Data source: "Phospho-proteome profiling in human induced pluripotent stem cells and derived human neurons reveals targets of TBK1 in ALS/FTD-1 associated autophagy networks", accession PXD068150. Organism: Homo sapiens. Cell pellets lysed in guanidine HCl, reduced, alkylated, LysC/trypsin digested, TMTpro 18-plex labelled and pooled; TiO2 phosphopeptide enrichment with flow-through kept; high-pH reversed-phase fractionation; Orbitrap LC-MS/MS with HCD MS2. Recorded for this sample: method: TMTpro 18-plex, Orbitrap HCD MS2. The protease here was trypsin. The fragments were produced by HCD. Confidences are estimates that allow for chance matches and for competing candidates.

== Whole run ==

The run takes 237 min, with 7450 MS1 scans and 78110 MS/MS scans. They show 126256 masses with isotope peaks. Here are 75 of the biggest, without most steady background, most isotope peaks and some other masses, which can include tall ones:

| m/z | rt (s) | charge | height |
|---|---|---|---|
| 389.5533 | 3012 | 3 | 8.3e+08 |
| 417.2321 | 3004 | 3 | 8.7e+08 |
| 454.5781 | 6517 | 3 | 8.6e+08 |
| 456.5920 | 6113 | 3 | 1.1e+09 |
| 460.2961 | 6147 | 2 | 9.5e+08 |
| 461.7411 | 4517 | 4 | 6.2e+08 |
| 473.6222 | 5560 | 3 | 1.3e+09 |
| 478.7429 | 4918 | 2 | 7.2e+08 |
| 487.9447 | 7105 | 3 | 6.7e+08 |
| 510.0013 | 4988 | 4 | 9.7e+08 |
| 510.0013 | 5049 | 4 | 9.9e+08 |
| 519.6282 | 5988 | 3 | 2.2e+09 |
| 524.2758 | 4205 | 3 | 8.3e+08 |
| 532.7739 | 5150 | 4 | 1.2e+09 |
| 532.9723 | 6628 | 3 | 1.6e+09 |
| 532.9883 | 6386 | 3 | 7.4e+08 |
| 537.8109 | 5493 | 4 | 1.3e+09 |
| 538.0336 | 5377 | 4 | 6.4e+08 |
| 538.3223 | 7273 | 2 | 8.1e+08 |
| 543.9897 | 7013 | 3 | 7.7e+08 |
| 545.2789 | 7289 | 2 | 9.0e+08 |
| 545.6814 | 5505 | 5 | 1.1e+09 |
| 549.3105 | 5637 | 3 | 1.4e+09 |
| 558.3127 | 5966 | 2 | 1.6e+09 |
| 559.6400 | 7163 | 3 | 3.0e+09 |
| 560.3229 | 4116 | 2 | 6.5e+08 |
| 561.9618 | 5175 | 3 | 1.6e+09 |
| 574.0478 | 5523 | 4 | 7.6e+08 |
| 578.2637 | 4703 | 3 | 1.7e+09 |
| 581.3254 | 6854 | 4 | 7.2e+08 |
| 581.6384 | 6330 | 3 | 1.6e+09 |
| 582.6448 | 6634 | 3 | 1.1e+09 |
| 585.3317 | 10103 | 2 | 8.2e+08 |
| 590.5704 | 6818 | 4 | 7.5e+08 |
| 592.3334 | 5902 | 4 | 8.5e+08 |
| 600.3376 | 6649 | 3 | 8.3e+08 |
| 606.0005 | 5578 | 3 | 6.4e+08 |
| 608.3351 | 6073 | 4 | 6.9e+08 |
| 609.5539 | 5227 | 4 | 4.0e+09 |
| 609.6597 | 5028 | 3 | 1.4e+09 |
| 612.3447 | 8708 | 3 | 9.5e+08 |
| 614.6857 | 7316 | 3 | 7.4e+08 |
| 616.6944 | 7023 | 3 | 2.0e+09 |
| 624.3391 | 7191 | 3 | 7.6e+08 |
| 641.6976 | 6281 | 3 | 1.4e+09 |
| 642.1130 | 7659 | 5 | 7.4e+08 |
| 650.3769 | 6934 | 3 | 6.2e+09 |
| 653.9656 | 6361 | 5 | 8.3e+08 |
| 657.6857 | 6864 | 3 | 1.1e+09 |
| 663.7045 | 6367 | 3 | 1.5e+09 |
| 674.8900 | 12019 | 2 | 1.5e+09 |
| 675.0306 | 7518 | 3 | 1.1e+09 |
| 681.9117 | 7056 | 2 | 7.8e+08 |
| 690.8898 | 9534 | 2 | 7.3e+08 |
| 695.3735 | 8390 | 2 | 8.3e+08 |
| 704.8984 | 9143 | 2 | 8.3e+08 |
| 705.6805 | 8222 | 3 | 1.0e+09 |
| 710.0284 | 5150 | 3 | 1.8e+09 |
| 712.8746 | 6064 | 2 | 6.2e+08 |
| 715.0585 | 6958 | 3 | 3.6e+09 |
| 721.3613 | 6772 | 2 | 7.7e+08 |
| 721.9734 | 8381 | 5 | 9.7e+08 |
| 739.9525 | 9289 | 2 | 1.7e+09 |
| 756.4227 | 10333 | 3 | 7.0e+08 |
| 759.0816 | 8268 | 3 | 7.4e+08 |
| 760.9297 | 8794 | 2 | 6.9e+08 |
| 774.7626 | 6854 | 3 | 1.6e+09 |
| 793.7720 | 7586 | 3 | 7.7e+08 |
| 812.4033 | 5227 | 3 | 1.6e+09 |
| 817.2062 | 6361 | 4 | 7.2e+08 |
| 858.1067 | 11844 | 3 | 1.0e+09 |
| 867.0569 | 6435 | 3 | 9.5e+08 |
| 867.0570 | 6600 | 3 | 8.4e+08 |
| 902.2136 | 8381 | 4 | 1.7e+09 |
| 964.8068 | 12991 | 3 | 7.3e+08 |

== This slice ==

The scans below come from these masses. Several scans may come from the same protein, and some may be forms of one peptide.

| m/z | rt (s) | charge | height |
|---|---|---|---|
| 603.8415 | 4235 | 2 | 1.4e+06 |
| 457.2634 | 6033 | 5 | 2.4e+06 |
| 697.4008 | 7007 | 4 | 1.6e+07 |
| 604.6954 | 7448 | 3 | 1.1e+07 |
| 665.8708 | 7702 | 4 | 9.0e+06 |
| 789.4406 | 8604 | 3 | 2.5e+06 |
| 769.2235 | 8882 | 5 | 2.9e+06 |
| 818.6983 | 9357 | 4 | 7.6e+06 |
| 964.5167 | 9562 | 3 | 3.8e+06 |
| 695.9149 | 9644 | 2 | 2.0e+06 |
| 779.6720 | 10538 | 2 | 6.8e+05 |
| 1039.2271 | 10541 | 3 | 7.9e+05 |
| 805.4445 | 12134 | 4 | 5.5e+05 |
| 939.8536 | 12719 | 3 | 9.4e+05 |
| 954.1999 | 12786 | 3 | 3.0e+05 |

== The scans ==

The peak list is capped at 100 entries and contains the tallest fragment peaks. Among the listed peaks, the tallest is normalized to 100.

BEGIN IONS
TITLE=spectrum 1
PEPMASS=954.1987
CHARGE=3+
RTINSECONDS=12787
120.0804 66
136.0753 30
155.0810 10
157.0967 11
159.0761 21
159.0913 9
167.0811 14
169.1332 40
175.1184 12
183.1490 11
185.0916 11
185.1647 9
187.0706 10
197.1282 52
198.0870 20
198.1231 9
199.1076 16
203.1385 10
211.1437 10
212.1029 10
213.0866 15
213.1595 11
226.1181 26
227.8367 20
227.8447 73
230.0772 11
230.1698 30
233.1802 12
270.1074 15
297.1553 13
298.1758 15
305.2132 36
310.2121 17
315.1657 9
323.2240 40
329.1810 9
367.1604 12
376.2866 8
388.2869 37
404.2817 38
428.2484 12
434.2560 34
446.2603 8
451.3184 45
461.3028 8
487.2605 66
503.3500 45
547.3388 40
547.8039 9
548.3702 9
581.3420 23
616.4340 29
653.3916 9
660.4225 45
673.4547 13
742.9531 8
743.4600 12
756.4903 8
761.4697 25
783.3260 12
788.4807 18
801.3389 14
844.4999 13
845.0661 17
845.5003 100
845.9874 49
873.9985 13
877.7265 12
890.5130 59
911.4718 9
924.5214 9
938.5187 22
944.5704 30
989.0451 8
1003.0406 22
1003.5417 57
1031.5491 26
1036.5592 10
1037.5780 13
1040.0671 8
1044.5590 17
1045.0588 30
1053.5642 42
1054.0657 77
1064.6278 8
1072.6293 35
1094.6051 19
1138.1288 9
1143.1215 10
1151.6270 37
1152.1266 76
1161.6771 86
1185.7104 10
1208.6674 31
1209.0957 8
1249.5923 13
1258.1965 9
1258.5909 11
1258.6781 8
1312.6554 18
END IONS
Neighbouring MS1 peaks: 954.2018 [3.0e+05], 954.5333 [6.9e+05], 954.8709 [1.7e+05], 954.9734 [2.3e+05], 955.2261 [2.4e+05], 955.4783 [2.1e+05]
Putative peptide: [TMTpro]-ELLTEFGYK[TMTpro]GEETPVIVGSAL - high, 99%
Fragment ions: 120.0804: F immonium | 136.0753: Y immonium | 203.1385: y(2) | 298.1758: internal-TPV | 305.2132: tag ion | 310.2121: internal-PVI | 315.1657: internal-VGSA | 329.1810: y(4)-H2O | 428.2484: y(5)-H2O | 434.2560: b(1) | 446.2603: y(5) | 547.3388: b(2) | 653.3916: internal-GYK[TMTpro] | 660.4225: b(3) | 743.4600: b(4)-H2O | 761.4697: b(4) | 873.9985: b(10)^2 | 890.5130: b(5) | 938.5187: b(11)^2 | 1003.0406: b(12)^2 | 1037.5780: b(6) | 1044.5590: b(13)-H2O^2 | 1045.0588: b(13)-NH3^2 | 1053.5642: b(13)^2 | 1054.0657: b(13)^2 M+1 | 1094.6051: b(7) | 1143.1215: b(15)-NH3^2 | 1151.6270: b(15)^2 | 1152.1266: b(15)^2 M+1

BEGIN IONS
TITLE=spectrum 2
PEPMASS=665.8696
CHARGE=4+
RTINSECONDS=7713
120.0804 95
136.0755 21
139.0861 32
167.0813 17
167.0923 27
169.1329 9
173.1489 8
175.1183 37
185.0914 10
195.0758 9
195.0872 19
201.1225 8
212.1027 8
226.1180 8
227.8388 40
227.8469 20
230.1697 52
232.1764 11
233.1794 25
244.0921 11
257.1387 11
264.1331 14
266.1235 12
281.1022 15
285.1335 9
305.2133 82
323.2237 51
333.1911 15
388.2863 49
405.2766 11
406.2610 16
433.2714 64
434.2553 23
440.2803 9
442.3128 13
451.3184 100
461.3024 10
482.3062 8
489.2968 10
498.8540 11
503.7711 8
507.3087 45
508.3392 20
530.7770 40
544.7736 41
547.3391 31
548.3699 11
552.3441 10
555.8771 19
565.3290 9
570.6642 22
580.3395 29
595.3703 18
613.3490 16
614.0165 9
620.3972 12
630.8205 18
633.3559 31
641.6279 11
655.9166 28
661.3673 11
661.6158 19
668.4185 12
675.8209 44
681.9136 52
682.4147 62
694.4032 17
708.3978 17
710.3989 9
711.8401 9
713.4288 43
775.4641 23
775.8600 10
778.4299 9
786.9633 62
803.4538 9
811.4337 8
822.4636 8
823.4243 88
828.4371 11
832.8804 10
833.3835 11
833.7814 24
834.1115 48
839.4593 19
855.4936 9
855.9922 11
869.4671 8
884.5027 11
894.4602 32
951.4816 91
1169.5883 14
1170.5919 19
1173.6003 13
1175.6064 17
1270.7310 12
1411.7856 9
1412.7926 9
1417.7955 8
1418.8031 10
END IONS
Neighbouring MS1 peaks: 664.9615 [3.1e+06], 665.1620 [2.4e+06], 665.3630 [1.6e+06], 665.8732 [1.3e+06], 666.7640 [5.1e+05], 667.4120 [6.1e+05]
Putative peptide: [TMTpro]-QFQDAGHFDAENIK[TMTpro]K[TMTpro] - high, 99%
Fragment ions: 120.0804: F immonium | 244.0921: internal-DAG | 266.1235: internal-AGH | 305.2133: tag ion | 405.2766: a(1) | 433.2714: b(1) | 442.3128: y(2)^2 | 451.3184: y(1) | 498.8540: y(3)^2 | 544.7736: b(7)^2 | 552.3441: a(2) | 555.8771: y(4)^2 | 570.6642: y(9)^3 | 580.3395: b(2) | 613.3490: y(11)^3 | 620.3972: y(5)^2 | 655.9166: y(6)^2 | 661.3673: precursor-H2O^4 | 661.6158: precursor-NH3^4 | 675.8209: b(9)^2 | 708.3978: b(3) | 713.4288: y(7)^2 | 775.8600: b(11)^2 | 786.9633: y(8)^2 | 823.4243: b(4) | 832.8804: b(12)^2 | 833.3835: b(12)^2 M+1 | 855.4936: y(9)^2 | 855.9922: y(9)^2 M+1 | 894.4602: b(5) | 951.4816: b(6)

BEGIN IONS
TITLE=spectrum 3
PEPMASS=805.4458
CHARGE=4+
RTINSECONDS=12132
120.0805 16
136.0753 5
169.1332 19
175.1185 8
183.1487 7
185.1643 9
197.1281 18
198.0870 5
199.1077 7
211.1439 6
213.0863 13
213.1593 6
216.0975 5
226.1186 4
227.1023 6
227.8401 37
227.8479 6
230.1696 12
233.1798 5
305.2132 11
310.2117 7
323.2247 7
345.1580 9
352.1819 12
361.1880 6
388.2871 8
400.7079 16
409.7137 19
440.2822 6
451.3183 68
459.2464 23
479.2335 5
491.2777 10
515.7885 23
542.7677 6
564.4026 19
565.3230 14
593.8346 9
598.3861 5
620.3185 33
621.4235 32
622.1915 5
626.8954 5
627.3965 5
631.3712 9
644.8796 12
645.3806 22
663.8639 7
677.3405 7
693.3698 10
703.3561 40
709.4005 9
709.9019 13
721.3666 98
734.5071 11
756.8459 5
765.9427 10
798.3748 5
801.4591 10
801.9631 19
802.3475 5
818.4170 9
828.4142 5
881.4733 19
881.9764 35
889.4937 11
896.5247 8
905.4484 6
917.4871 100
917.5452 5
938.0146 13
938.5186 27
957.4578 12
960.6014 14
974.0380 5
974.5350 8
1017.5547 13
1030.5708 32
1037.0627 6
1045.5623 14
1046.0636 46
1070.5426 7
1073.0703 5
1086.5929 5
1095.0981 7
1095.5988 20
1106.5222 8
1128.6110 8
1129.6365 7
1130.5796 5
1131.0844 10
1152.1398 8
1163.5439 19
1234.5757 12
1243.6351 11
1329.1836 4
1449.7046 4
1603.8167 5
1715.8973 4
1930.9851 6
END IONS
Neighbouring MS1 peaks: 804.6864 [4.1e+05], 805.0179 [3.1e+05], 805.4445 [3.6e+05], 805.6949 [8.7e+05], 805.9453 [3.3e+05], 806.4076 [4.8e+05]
Putative peptide: [TMTpro]-GEETPVIVGSALC[Carbamidomethyl]ALEGRDPELGLK[TMTpro] - high, 99%
Fragment ions: 169.1332: internal-PV-CO | 185.1643: internal-VI-CO | 197.1281: internal-PV | 198.0870: internal-GSA-H2O | 199.1077: internal-TP | 213.0863: internal-DP | 213.1593: internal-VI | 216.0975: internal-GSA | 227.1023: internal-PE | 305.2132: tag ion | 310.2117: internal-PVI | 345.1580: internal-ALC[Carbamidomethyl] | 451.3183: y(1) | 491.2777: b(2) | 564.4026: y(2) | 620.3185: b(3) | 621.4235: y(3) | 644.8796: y(9)^2 | 693.3698: a(4) | 703.3561: b(4)-H2O | 709.4005: y(10)^2 | 709.9019: y(10)^2 M+1 | 721.3666: b(4) | 734.5071: y(4) | 765.9427: y(11)^2 | 801.4591: y(12)^2 | 801.9631: y(12)^2 M+1 | 818.4170: b(5) | 881.4733: y(13)^2 | 881.9764: y(13)^2 M+1 | 889.4937: a(6) | 917.4871: b(6) | 938.0146: y(14)^2 | 938.5186: y(14)^2 M+1 | 960.6014: y(6) | 1030.5708: b(7) | 1045.5623: y(17)^2 | 1086.5929: y(18)-NH3^2 | 1095.0981: y(18)^2 | 1129.6365: b(8)

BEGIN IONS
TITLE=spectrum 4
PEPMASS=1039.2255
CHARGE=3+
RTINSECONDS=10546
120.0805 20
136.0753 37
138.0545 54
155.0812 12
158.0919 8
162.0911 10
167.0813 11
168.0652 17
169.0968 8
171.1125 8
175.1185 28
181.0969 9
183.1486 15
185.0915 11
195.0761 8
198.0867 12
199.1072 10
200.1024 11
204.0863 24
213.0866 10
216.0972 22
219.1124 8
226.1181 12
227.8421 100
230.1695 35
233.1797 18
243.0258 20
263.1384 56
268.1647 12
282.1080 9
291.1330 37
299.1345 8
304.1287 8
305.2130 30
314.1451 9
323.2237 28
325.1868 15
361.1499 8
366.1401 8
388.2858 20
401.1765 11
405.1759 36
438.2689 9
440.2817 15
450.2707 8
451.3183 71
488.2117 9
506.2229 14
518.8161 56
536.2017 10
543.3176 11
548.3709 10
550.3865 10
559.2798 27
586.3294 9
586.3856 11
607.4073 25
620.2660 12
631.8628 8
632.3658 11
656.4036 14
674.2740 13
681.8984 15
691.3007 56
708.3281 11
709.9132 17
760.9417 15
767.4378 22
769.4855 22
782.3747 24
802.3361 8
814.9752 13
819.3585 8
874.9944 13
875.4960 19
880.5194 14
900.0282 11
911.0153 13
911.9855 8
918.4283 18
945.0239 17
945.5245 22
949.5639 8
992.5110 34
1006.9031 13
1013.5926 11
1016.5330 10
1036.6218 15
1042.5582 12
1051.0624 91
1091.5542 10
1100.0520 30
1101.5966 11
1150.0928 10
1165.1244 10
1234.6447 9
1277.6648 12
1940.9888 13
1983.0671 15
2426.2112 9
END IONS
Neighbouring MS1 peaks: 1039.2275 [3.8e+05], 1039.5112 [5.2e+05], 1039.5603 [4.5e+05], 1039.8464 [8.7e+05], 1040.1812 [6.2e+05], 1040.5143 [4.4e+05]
Putative peptide: [TMTpro]-SK[TMTpro]PDPEVGPLLGVQPLPGS[Phospho]PTADR - fairly high, 90%
Fragment ions: 158.0919: y(1)-NH3 | 175.1185: y(1) | 181.0969: y(3)^2 | 305.2130: tag ion | 488.2117: y(9)-H2O^2 | 518.8161: b(4)^2 | 559.2798: y(5) | 631.8628: b(6)^2 | 632.3658: b(6)^2 M+1 | 709.9132: b(8)^2 | 782.3747: y(8)-H3PO4 | 814.9752: b(10)^2 | 900.0282: b(12)^2 | 949.5639: b(13)^2 | 992.5110: y(10)-H3PO4 | 1013.5926: b(14)^2 | 1036.6218: b(4)

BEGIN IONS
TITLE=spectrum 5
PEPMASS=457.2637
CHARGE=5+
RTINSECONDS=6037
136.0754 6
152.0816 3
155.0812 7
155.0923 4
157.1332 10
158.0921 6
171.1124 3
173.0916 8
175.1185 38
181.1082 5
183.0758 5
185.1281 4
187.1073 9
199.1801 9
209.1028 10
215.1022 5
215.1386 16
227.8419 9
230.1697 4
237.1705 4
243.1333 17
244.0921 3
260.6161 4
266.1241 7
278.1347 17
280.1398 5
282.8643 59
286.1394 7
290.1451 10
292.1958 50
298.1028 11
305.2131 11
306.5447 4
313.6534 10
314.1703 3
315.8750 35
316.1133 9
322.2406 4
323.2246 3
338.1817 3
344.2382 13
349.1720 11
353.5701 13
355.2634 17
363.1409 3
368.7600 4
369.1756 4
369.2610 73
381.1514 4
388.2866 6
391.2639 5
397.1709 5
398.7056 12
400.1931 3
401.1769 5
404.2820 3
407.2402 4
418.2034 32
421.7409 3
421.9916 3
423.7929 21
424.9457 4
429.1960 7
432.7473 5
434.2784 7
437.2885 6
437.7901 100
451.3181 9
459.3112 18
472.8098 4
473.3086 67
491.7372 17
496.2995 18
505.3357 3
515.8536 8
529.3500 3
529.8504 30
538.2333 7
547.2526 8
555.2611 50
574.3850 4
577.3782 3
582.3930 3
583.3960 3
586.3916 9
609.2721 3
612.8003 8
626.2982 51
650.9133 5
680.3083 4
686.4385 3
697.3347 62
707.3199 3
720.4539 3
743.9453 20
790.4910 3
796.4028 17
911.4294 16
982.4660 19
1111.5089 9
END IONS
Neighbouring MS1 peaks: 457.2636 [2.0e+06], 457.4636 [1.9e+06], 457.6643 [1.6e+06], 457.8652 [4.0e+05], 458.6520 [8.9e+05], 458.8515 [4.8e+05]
Putative peptide: [TMTpro]-K[TMTpro]HALLEADVAAHQDR - high, 99%
Fragment ions: 157.1332: internal-AL-CO | 158.0921: y(1)-NH3 | 171.1124: internal-VA | 175.1185: y(1) | 181.1082: internal-HA-CO | 185.1281: internal-AL | 187.1073: internal-DV-CO | 209.1028: internal-HA | 215.1022: internal-DV | 215.1386: internal-LE-CO | 243.1333: internal-LE | 244.0921: internal-QD | 266.1241: internal-HQ | 278.1347: y(4)^2 | 280.1398: internal-AAH | 286.1394: internal-ADV | 290.1451: y(2) | 292.1958: b(2)^3 | 298.1028: internal-EAD-H2O | 305.2131: tag ion | 313.6534: y(5)^2 | 314.1703: internal-LEA | 315.8750: b(3)^3 | 316.1133: internal-EAD | 349.1720: y(6)^2 | 353.5701: b(4)^3 | 369.2610: b(1)^2 | 381.1514: internal-HQD | 391.2639: b(5)^3 | 398.7056: y(7)^2 | 400.1931: y(3)-H2O | 401.1769: y(3)-NH3 | 418.2034: y(3) | 429.1960: internal-LEAD | 434.2784: b(6)^3 | 437.7901: b(2)^2 | 473.3086: b(3)^2 | 491.7372: y(9)^2 | 496.2995: b(8)^3 | 529.8504: b(4)^2 | 538.2333: y(4)-NH3 | 547.2526: y(10)-H2O^2 | 555.2611: y(4) | 586.3916: b(5)^2 | 609.2721: y(5)-NH3 | 612.8003: y(11)^2 | 626.2982: y(5) | 650.9133: b(6)^2 | 680.3083: y(6)-NH3 | 686.4385: b(7)^2 | 697.3347: y(6) | 743.9453: b(8)^2 | 796.4028: y(7) | 911.4294: y(8) | 982.4660: y(9) | 1111.5089: y(10)

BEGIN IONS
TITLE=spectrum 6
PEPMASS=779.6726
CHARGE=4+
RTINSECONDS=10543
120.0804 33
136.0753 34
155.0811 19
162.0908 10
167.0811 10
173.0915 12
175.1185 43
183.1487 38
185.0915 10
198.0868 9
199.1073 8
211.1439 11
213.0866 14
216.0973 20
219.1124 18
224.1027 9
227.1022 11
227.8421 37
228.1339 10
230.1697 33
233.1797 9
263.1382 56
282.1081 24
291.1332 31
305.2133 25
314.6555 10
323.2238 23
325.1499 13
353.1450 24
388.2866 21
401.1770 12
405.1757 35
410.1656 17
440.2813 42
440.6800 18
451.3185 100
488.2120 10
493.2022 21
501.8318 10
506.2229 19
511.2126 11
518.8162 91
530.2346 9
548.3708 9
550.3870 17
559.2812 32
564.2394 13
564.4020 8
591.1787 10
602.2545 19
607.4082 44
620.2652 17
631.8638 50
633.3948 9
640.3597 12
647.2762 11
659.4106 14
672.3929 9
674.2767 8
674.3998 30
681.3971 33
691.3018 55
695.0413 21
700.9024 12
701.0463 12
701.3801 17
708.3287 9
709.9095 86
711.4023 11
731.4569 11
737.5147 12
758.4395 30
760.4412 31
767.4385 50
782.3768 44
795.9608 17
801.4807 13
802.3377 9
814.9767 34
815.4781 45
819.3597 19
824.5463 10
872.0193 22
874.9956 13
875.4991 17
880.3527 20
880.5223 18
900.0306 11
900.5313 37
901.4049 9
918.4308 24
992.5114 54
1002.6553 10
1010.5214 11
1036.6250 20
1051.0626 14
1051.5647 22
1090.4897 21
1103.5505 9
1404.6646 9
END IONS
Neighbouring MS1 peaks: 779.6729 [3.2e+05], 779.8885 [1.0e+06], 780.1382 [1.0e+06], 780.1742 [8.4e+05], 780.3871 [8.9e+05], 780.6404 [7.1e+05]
The same neutral mass as scan 4, at another charge and at about the same time. Recurring here: scan 4's b(4), b(4)^2, b(6)^2, b(8)^2, b(10)^2, b(12)^2, y(1) and y(5).
Putative peptide: [TMTpro]-SK[TMTpro]PDPEVGPLLGVQPLPGS[Phospho]PTADR - high, 99%
Fragment ions: 175.1185: y(1) | 305.2133: tag ion | 314.6555: y(6)-H3PO4^2 | 440.6800: y(8)^2 | 488.2120: y(9)-H2O^2 | 518.8162: b(4)^2 | 559.2812: y(5) | 631.8638: b(6)^2 | 672.3929: b(7)-H2O^2 | 681.3971: b(7)^2 | 700.9024: b(8)-H2O^2 | 709.9095: b(8)^2 | 758.4395: b(9)^2 | 782.3768: y(8)-H3PO4 | 814.9767: b(10)^2 | 815.4781: b(10)^2 M+1 | 824.5463: b(2) | 880.3527: y(8) | 900.0306: b(12)^2 | 992.5114: y(10)-H3PO4 | 1036.6250: b(4) | 1090.4897: y(10)

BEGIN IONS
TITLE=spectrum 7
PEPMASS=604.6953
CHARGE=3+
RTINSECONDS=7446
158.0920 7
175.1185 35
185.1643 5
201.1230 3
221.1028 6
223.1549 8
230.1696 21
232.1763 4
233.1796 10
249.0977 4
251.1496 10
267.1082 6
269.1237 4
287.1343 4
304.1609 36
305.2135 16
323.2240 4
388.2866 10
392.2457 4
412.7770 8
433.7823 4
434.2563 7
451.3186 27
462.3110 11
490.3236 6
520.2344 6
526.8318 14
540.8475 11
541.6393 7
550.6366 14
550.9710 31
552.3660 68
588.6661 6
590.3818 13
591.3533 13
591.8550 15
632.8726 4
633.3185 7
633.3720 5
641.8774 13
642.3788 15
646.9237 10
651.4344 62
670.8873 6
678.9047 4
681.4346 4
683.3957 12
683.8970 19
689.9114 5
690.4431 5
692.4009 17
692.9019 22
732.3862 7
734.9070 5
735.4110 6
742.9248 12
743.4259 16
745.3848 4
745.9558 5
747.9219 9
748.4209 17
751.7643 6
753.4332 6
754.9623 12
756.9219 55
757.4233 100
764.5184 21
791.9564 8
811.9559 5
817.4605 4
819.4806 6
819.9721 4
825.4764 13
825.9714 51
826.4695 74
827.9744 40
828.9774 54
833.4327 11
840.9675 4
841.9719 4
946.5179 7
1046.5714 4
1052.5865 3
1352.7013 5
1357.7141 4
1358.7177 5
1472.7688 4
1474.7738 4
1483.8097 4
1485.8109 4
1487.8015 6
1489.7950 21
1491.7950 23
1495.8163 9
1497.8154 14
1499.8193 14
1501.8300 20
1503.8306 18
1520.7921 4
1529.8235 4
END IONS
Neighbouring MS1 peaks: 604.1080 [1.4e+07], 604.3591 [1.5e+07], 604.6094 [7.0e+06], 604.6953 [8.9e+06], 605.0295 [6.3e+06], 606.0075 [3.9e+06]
Putative peptide: [TMTpro]-EK[TMTpro]LTVLSEER - fairly high, 90%
Fragment ions: 158.0920: y(1)-NH3 | 175.1185: y(1) | 287.1343: y(2)-NH3 | 304.1609: y(2) | 305.2135: tag ion | 433.7823: b(2)^2 | 434.2563: b(1) | 490.3236: b(3)^2 | 520.2344: y(4) | 540.8475: b(4)^2 | 590.3818: b(5)^2 | 633.3185: y(5) | 646.9237: b(6)^2 | 681.4346: b(7)-H2O^2 | 689.9114: y(9)^2 | 690.4431: b(7)^2 | 732.3862: y(6) | 745.9558: b(8)-H2O^2 | 754.9623: b(8)^2 | 819.4806: b(9)^2 | 833.4327: y(7) | 946.5179: y(8)

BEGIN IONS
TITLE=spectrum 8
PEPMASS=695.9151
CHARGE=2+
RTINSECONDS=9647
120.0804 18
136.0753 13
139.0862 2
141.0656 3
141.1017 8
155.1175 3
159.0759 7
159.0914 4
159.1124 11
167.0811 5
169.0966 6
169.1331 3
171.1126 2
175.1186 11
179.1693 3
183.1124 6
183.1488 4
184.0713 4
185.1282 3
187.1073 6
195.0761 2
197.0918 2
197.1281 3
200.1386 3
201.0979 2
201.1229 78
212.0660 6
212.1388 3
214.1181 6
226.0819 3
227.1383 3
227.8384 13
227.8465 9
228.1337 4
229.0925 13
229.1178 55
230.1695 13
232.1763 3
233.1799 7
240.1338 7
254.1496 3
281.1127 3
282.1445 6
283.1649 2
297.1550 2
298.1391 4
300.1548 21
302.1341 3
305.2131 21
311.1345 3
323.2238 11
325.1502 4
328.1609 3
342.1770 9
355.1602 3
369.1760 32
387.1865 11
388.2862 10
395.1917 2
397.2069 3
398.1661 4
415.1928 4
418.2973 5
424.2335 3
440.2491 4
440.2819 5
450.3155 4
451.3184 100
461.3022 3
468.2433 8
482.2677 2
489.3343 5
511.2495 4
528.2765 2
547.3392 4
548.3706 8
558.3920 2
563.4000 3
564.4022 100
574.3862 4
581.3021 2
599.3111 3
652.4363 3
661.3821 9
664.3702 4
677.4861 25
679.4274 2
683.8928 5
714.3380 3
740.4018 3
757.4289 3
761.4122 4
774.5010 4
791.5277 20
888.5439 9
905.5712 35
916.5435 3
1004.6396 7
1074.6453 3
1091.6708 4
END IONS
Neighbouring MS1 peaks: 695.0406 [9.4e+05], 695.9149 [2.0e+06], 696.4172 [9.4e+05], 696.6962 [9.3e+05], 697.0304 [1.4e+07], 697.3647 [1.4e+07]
Putative peptide: DLASVNNLLK[TMTpro] - high, 99%
Fragment ions: 141.0656: internal-AS-H2O | 159.0759: internal-AS | 159.1124: internal-SV-CO | 169.0966: internal-SV-H2O | 185.1282: internal-LA | 187.1073: internal-SV | 200.1386: internal-NL-CO | 201.0979: internal-NN-CO | 201.1229: a(2) | 214.1181: internal-VN | 228.1337: internal-NL | 229.0925: internal-NN | 229.1178: b(2) | 282.1445: b(3)-H2O | 300.1548: b(3) | 305.2131: tag ion | 328.1609: internal-VNN | 342.1770: internal-NNL | 369.1760: b(4)-H2O | 387.1865: b(4) | 415.1928: internal-SVNN | 451.3184: y(1) | 468.2433: b(5)-H2O | 564.4022: y(2) | 677.4861: y(3) | 714.3380: b(7) | 774.5010: y(4)-NH3 | 791.5277: y(4) | 888.5439: y(5)-NH3 | 905.5712: y(5) | 1004.6396: y(6) | 1074.6453: y(7)-NH3 | 1091.6708: y(7)

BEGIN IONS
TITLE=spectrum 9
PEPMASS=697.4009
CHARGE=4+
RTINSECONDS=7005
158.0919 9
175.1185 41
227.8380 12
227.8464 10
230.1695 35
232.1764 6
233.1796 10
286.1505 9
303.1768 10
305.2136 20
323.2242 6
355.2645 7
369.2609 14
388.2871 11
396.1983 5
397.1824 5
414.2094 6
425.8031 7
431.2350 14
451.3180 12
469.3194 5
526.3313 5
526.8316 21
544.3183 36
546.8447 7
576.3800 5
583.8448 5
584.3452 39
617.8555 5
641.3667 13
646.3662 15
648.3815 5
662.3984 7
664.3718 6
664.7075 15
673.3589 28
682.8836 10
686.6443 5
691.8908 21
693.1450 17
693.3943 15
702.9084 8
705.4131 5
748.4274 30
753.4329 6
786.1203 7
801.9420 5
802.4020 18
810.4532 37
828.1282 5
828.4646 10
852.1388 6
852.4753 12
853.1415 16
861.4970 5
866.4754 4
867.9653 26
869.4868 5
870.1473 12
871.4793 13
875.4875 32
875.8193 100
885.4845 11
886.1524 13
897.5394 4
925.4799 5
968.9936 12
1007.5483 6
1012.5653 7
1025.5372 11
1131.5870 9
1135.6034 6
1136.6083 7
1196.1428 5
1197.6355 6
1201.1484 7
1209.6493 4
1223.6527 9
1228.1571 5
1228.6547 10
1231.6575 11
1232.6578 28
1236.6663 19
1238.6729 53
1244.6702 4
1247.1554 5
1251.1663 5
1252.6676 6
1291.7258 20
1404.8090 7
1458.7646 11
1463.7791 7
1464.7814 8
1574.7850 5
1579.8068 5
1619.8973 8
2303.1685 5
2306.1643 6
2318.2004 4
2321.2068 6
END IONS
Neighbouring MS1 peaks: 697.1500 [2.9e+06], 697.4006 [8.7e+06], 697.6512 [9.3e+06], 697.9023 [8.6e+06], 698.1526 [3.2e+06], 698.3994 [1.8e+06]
Putative peptide: [TMTpro]-K[TMTpro]LSDDNTIGK[TMTpro]EEIQQR - high, 99%
Fragment ions: 158.0919: y(1)-NH3 | 175.1185: y(1) | 286.1505: y(2)-NH3 | 303.1768: y(2) | 305.2136: tag ion | 369.2609: b(1)^2 | 414.2094: y(3)-NH3 | 425.8031: b(2)^2 | 431.2350: y(3) | 469.3194: b(3)^2 | 526.8316: b(4)^2 | 544.3183: y(4) | 584.3452: b(5)^2 | 617.8555: y(7)^2 | 641.3667: b(6)^2 | 646.3662: y(8)^2 | 662.3984: b(10)^3 | 673.3589: y(5) | 682.8836: b(7)-H2O^2 | 691.8908: b(7)^2 | 693.1450: precursor-NH3^4 | 693.3943: precursor-NH3^4 M+1 | 702.9084: y(9)^2 | 705.4131: b(11)^3 | 748.4274: b(8)^2 | 753.4329: y(10)^2 | 786.1203: b(13)^3 | 801.9420: y(11)-NH3^2 | 802.4020: y(6) | 810.4532: y(11)^2 | 867.9653: y(12)^2 | 925.4799: y(13)^2 | 968.9936: y(14)^2 | 1025.5372: y(15)^2 | 1291.7258: y(8) | 1404.8090: y(9) | 1619.8973: y(11)

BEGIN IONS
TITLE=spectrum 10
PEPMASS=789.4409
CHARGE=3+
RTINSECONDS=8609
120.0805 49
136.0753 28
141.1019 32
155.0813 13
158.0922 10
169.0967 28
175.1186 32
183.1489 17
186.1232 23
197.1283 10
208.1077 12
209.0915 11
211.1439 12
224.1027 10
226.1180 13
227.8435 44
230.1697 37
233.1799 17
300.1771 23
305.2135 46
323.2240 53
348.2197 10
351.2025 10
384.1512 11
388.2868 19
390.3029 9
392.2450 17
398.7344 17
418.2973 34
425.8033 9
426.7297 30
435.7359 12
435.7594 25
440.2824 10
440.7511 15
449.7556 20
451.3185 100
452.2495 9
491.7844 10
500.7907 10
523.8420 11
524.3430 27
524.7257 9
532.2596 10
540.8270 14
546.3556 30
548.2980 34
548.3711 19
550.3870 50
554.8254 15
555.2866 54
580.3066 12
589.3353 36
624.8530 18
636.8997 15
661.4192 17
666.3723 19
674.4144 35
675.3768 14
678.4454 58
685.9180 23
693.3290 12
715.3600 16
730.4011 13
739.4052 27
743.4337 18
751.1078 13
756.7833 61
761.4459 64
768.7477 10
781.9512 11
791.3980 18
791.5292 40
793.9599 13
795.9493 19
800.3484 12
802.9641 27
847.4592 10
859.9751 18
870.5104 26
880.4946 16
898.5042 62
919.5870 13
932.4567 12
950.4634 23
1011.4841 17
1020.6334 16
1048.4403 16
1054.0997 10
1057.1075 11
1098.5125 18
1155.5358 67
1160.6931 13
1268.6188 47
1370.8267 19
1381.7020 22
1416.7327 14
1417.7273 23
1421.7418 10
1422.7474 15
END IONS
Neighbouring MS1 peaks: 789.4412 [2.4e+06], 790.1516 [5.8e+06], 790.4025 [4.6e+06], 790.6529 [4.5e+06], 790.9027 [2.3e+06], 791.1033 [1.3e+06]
Putative peptide: [TMTpro]-LQQSHPLS[Phospho]ATQIQVK[TMTpro] - high, 99%
Fragment ions: 305.2135: tag ion | 390.3029: a(1) | 418.2973: b(1) | 440.7511: b(5)-H2O^2 | 449.7556: b(5)^2 | 451.3185: y(1) | 546.3556: b(2) | 550.3870: y(2) | 554.8254: b(7)^2 | 589.3353: b(8)-H3PO4^2 | 624.8530: b(9)-H3PO4^2 | 661.4192: y(3)-NH3 | 674.4144: b(3) | 675.3768: b(10)-H3PO4^2 | 678.4454: y(3) | 685.9180: y(10)-H3PO4^2 | 715.3600: b(10)-H2O^2 | 739.4052: b(11)-H3PO4^2 | 743.4337: b(4)-H2O | 756.7833: precursor-H3PO4^3 | 761.4459: b(4) | 791.5292: y(4) | 795.9493: b(12)-H3PO4^2 | 859.9751: b(13)-H3PO4^2 | 870.5104: a(5) | 880.4946: b(5)-H2O | 898.5042: b(5) | 919.5870: y(5) | 1020.6334: y(6) | 1160.6931: y(8)-H3PO4 | 1370.8267: y(10)-H3PO4

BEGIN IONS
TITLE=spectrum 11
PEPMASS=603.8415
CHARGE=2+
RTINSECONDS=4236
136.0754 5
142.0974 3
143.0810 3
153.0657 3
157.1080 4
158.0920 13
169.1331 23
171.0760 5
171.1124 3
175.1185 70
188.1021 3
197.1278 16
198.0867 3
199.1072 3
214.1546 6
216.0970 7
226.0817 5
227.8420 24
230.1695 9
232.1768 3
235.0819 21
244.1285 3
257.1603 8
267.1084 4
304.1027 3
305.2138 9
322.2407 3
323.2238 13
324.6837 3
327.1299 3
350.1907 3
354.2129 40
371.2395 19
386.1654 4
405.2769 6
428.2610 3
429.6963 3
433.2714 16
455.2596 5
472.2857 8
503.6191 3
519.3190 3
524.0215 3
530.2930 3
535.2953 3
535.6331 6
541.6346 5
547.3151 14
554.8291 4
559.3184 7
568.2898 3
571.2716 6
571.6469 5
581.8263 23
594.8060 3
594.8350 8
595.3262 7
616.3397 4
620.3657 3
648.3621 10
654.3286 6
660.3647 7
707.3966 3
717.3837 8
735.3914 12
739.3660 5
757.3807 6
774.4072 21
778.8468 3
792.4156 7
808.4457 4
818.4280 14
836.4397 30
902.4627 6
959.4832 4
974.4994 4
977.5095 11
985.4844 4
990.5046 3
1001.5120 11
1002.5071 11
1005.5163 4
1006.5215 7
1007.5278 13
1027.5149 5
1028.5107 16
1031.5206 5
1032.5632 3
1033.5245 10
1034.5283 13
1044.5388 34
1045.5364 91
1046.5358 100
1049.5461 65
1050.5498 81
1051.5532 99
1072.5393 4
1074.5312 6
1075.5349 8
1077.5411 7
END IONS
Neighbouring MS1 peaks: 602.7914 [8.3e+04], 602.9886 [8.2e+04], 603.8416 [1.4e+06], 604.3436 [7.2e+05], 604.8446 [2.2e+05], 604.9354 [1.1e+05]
Putative peptide: [TMTpro]-QNTSTPVR - high, 99%
Fragment ions: 157.1080: y(1)-H2O | 158.0920: y(1)-NH3 | 175.1185: y(1) | 257.1603: y(2)-NH3 | 305.2138: tag ion | 354.2129: y(3)-NH3 | 371.2395: y(3) | 405.2769: a(1) | 433.2714: b(1) | 455.2596: y(4)-NH3 | 472.2857: y(4) | 519.3190: a(2) | 530.2930: b(2)-NH3 | 547.3151: b(2) | 559.3184: y(5) | 594.8350: precursor-H2O^2 | 595.3262: precursor-NH3^2 | 620.3657: a(3) | 648.3621: b(3) | 660.3647: y(6) | 707.3966: a(4) | 717.3837: b(4)-H2O | 735.3914: b(4) | 757.3807: y(7)-NH3 | 774.4072: y(7) | 808.4457: a(5) | 818.4280: b(5)-H2O | 836.4397: b(5) | 1032.5632: b(7)

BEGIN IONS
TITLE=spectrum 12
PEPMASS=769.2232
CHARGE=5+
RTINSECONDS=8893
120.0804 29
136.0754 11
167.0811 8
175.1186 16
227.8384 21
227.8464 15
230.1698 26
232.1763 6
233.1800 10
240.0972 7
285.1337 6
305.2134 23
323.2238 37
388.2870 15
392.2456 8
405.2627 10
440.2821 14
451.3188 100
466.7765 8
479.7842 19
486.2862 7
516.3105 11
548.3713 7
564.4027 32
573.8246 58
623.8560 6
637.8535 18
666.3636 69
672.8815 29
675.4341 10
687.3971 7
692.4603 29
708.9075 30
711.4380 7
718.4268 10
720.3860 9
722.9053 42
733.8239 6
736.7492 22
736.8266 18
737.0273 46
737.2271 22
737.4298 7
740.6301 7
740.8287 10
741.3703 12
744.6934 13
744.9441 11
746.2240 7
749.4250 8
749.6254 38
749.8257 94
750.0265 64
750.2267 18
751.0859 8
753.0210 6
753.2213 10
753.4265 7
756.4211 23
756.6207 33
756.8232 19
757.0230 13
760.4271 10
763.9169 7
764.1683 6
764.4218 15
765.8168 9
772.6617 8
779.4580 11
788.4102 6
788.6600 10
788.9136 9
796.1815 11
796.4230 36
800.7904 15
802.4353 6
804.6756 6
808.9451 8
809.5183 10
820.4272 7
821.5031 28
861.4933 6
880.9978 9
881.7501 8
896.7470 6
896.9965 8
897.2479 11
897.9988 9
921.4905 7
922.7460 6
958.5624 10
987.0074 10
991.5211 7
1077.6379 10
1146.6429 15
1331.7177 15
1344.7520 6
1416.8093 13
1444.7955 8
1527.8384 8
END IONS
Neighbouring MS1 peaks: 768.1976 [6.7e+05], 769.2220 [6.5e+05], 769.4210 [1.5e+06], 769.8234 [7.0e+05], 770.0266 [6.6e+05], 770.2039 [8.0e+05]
Putative peptide: [TMTpro]-TREQLVDQGIM[Oxidation]PPLK[TMTpro]S[Phospho]PAAFHEQIK[TMTpro] - high, 99%
Fragment ions: 120.0804: F immonium | 305.2134: tag ion | 451.3188: y(1) | 466.7765: b(5)^2 | 479.7842: y(5)^2 | 516.3105: b(6)^2 | 564.4027: y(2) | 573.8246: b(7)^2 | 637.8535: b(8)^2 | 666.3636: b(9)^2 | 672.8815: y(9)^2 | 675.4341: y(3)-NH3 | 692.4603: y(3) | 722.9053: b(10)^2 | 749.6254: precursor-H3PO4^5 | 749.8257: precursor-H3PO4^5 M+1 | 750.0265: precursor-H3PO4^5 M+2 | 750.2267: precursor-H3PO4^5 M+3 | 751.0859: y(14)^3 | 756.4211: precursor-CH4SO^5 | 756.6207: precursor-CH4SO^5 M+1 | 756.8232: precursor-CH4SO^5 M+2 | 757.0230: precursor-CH4SO^5 M+3 | 765.8168: precursor-NH3^5 | 796.4230: b(11)^2 | 802.4353: b(4)-NH3 | 821.5031: y(4) | 958.5624: y(5) | 1146.6429: b(7) | 1331.7177: b(9) | 1344.7520: y(9) | 1416.8093: a(10) | 1444.7955: b(10) | 1527.8384: b(11)-CH4SO

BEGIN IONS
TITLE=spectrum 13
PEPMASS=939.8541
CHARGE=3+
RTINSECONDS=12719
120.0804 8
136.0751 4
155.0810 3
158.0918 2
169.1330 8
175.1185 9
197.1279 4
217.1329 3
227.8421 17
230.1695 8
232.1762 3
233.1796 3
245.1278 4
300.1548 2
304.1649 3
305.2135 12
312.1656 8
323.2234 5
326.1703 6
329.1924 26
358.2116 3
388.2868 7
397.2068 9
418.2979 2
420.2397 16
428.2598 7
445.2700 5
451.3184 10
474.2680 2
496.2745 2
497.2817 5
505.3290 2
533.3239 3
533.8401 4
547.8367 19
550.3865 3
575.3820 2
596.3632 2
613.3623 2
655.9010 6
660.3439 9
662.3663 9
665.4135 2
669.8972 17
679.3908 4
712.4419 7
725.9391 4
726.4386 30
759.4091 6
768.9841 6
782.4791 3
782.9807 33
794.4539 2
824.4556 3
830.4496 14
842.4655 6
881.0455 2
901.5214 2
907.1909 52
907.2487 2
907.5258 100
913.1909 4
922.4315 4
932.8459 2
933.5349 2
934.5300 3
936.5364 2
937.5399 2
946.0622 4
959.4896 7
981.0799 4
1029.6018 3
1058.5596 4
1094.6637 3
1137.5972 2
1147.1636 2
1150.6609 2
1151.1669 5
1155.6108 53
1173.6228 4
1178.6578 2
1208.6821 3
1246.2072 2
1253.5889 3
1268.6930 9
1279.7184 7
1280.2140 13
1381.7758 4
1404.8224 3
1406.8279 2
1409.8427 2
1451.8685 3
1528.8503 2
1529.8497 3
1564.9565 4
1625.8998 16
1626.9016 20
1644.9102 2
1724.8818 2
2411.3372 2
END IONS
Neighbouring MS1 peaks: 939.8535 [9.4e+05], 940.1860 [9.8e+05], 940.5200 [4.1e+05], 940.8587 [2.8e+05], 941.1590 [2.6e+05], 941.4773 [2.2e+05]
Putative peptide: [TMTpro]-DLEK[TMTpro]PFLLPVEAVYS[Phospho]VPGR - high, 99%
Fragment ions: 120.0804: F immonium | 136.0751: Y immonium | 155.0810: internal-PG | 158.0918: y(1)-NH3 | 169.1330: internal-PV-CO | 175.1185: y(1) | 197.1279: internal-PV | 217.1329: internal-PF-CO | 245.1278: internal-PF | 300.1548: internal-VEA | 305.2135: tag ion | 312.1656: y(3)-NH3 | 326.1703: internal-PVE | 329.1924: y(3) | 358.2116: internal-PFL | 397.2068: internal-PVEA | 420.2397: b(1) | 428.2598: y(4) | 496.2745: internal-PVEAV | 497.2817: y(5)-H3PO4 | 505.3290: a(2) | 533.3239: b(2) | 547.8367: b(4)^2 | 596.3632: b(5)^2 | 660.3439: y(6)-H3PO4 | 662.3663: b(3) | 669.8972: b(6)^2 | 726.4386: b(7)^2 | 759.4091: y(7)-H3PO4 | 782.9807: b(8)^2 | 830.4496: y(8)-H3PO4 | 881.0455: b(10)^2 | 907.1909: precursor-H3PO4^3 | 907.5258: precursor-H3PO4^3 M+1 | 959.4896: y(9)-H3PO4 | 981.0799: b(12)^2 | 1029.6018: y(16)-H3PO4^2 | 1058.5596: y(10)-H3PO4 | 1094.6637: b(4) | 1150.6609: y(18)-H3PO4^2 | 1151.1669: y(18)-H3PO4^2 M+1 | 1155.6108: y(11)-H3PO4 | 1253.5889: y(11) | 1268.6930: y(12)-H3PO4 | 1381.7758: y(13)-H3PO4 | 1451.8685: b(7) | 1528.8503: y(14)-H3PO4 | 1529.8497: y(14)-H3PO4 M+1 | 1564.9565: b(8) | 1625.8998: y(15)-H3PO4 | 1626.9016: y(15)-H3PO4 M+1

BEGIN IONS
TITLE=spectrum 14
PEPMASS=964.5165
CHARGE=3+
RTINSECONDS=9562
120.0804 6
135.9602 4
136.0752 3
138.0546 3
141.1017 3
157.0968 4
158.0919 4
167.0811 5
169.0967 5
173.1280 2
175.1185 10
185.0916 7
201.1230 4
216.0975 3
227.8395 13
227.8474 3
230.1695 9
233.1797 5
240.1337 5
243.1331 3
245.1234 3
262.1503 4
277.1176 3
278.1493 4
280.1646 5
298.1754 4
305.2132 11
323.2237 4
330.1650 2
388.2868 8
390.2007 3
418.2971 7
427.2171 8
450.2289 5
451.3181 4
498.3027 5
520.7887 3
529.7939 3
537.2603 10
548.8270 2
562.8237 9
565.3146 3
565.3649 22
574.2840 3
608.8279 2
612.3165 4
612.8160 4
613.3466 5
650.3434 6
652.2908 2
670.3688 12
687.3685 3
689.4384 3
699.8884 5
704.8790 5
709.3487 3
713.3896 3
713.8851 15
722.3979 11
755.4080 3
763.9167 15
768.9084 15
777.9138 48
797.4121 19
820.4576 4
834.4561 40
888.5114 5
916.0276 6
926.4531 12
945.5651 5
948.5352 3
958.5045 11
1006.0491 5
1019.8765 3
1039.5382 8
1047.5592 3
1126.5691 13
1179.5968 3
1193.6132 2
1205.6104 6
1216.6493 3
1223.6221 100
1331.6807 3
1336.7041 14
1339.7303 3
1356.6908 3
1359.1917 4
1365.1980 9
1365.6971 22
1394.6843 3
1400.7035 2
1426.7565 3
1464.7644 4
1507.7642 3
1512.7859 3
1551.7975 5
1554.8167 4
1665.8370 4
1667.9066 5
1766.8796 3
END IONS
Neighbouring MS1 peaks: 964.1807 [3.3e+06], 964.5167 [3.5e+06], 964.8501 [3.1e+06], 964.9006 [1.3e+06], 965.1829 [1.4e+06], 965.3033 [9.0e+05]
Putative peptide: [TMTpro]-K[TMTpro]EEETNSQLPSLEFLSSTSR selected as M+1 - high, 99%
Fragment ions: 120.0804: F immonium | 157.0968: internal-PS-CO | 158.0919: y(1)-NH3 | 167.0811: internal-PS-H2O | 173.1280: internal-SL-CO | 175.1185: y(1) | 185.0916: internal-PS | 201.1230: internal-SL | 216.0975: internal-TN | 243.1331: internal-LE | 245.1234: y(2)-NH3 | 262.1503: y(2) | 277.1176: internal-EF | 280.1646: internal-LPS-H2O | 298.1754: internal-LPS | 305.2132: tag ion | 330.1650: internal-SLE | 390.2007: y(7)-H2O^2 | 427.2171: internal-PSLE | 450.2289: y(4) | 498.3027: b(3)^2 | 537.2603: y(5) | 562.8237: b(4)^2 | 574.2840: internal-PSLEF | 612.3165: y(11)^2 | 612.8160: y(11)^2 M+1 | 613.3466: b(5)^2 | 650.3434: y(6) | 670.3688: b(6)^2 | 687.3685: internal-PSLEFL | 704.8790: b(7)-H2O^2 | 713.8851: b(7)^2 | 768.9084: b(8)-H2O^2 | 777.9138: b(8)^2 | 797.4121: y(7) | 834.4561: b(9)^2 | 926.4531: y(8) | 958.5045: precursor-NH3^3 | 1039.5382: y(9) | 1047.5592: b(13)^2 | 1126.5691: y(10) | 1205.6104: y(11)-H2O | 1223.6221: y(11) | 1336.7041: y(12) | 1339.7303: b(6) | 1426.7565: b(7) | 1464.7644: y(13) | 1551.7975: y(14) | 1554.8167: b(8) | 1665.8370: y(15) | 1667.9066: b(9) | 1766.8796: y(16)

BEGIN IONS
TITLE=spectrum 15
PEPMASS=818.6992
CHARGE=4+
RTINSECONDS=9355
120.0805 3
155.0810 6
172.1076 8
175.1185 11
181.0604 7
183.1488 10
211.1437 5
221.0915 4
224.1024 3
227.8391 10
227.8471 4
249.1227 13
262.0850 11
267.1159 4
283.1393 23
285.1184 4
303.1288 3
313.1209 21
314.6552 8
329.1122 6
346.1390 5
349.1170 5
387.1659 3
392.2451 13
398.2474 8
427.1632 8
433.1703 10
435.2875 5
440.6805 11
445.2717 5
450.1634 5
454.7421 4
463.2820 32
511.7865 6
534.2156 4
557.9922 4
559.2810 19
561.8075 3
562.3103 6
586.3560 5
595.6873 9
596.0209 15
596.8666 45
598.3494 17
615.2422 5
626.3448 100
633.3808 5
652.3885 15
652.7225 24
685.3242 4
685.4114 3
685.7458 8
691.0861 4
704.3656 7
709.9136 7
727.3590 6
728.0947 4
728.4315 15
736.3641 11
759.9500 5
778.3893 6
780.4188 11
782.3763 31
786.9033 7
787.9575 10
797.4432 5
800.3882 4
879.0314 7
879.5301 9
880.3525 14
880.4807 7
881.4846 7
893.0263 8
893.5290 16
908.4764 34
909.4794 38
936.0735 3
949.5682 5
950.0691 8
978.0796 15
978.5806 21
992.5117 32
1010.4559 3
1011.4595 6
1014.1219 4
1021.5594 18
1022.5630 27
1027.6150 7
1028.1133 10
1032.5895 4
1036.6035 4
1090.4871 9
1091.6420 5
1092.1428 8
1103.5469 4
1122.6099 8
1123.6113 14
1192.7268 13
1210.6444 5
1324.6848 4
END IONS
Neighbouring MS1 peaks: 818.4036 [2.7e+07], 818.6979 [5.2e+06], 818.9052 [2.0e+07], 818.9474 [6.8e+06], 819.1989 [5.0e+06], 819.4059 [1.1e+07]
Against scan 6, the neutral mass is about 156.11 Da heavier. Shared peaks include that scan's y(1), y(5), y(8), y(8)^2 and y(10). Moved by the same mass, divided by the ion's charge: that scan's b(4) to 1192.7268 (b(5) here), b(4)^2 to 596.8666 (b(5)^2 here), b(6)^2 to 709.9136 (b(7)^2 here), b(8)^2 to 787.9575 (b(9)^2 here), b(10)^2 to 893.0263 (b(11)^2 here).
Putative peptide: [TMTpro]-RSK[TMTpro]PDPEVGPLLGVQPLPGS[Phospho]PTADR - high, 99%
Fragment ions: 175.1185: y(1) | 314.6552: y(6)-H3PO4^2 | 398.2474: b(5)^3 | 440.6805: y(8)^2 | 557.9922: b(10)^3 | 559.2810: y(5) | 595.6873: b(11)^3 | 596.0209: b(11)^3 M+1 | 596.8666: b(5)^2 | 633.3808: b(12)^3 | 652.3885: b(13)^3 | 652.7225: b(13)^3 M+1 | 685.3242: y(7)-H3PO4 | 685.4114: b(14)^3 | 709.9136: b(7)^2 | 728.0947: b(15)^3 | 782.3763: y(8)-H3PO4 | 787.9575: b(9)^2 | 880.3525: y(8) | 893.0263: b(11)^2 | 893.5290: b(11)^2 M+1 | 949.5682: b(12)^2 | 950.0691: b(12)^2 M+1 | 978.0796: b(13)^2 | 978.5806: b(13)^2 M+1 | 992.5117: y(10)-H3PO4 | 1027.6150: b(14)^2 | 1028.1133: b(14)^2 M+1 | 1090.4871: y(10) | 1091.6420: b(15)^2 | 1092.1428: b(15)^2 M+1 | 1192.7268: b(5)

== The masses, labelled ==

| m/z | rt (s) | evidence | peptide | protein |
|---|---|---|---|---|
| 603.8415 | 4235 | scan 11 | [TMTpro]-QNTSTPVR | MRTFB |
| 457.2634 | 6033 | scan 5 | [TMTpro]-K[TMTpro]HALLEADVAAHQDR | SPTAN1 |
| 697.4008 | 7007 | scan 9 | [TMTpro]-K[TMTpro]LSDDNTIGK[TMTpro]EEIQQR | SPTAN1 |
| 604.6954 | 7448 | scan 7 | [TMTpro]-EK[TMTpro]LTVLSEER | SPTAN1 |
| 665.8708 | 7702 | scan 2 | [TMTpro]-QFQDAGHFDAENIK[TMTpro]K[TMTpro] | SPTAN1 |
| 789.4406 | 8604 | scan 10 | [TMTpro]-LQQSHPLS[Phospho]ATQIQVK[TMTpro] | SPTAN1 |
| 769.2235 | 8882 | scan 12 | [TMTpro]-TREQLVDQGIM[Oxidation]PPLK[TMTpro]S[Phospho]PAAFHEQIK[TMTpro] | MRTFB |
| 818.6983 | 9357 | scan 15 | [TMTpro]-RSK[TMTpro]PDPEVGPLLGVQPLPGS[Phospho]PTADR | ZBTB3 |
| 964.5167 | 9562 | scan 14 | [TMTpro]-K[TMTpro]EEETNSQLPSLEFLSSTSR selected as M+1 | ZBTB3 |
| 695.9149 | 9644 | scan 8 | DLASVNNLLK[TMTpro] | SPTAN1 |
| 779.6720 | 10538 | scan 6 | [TMTpro]-SK[TMTpro]PDPEVGPLLGVQPLPGS[Phospho]PTADR | ZBTB3 |
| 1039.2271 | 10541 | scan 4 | [TMTpro]-SK[TMTpro]PDPEVGPLLGVQPLPGS[Phospho]PTADR | ZBTB3 |
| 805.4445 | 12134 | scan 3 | [TMTpro]-GEETPVIVGSALC[Carbamidomethyl]ALEGRDPELGLK[TMTpro] | TUFM |
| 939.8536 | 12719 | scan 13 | [TMTpro]-DLEK[TMTpro]PFLLPVEAVYS[Phospho]VPGR | TUFM |
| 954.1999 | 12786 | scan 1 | [TMTpro]-ELLTEFGYK[TMTpro]GEETPVIVGSAL | TUFM |

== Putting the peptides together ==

- Scans 1, 3 and 13: 3 peptides of Elongation factor Tu, mitochondrial (TUFM, P49411). These scans cover residues 204-237 and 256-274 of its 455 residues.
- Scans 2, 5, 7, 8, 9 and 10: 6 peptides of Spectrin alpha chain, non-erythrocytic 1 (SPTAN1, Q13813). These scans cover residues 321-335, 440-449, 719-733, 743-757, 1689-1698 and 1829-1844 of its 2472 residues.
- Scans 4, 6, 14 and 15: 3 peptides of Zinc finger and BTB domain-containing protein 3 (ZBTB3, Q9H5J0). These scans cover residues 182-201 and 530-554 of its 574 residues.
- Scans 11 and 12: 2 peptides of Myocardin-related transcription factor B (MRTFB, Q9ULH7). These scans cover residues 51-75 and 373-380 of its 1088 residues.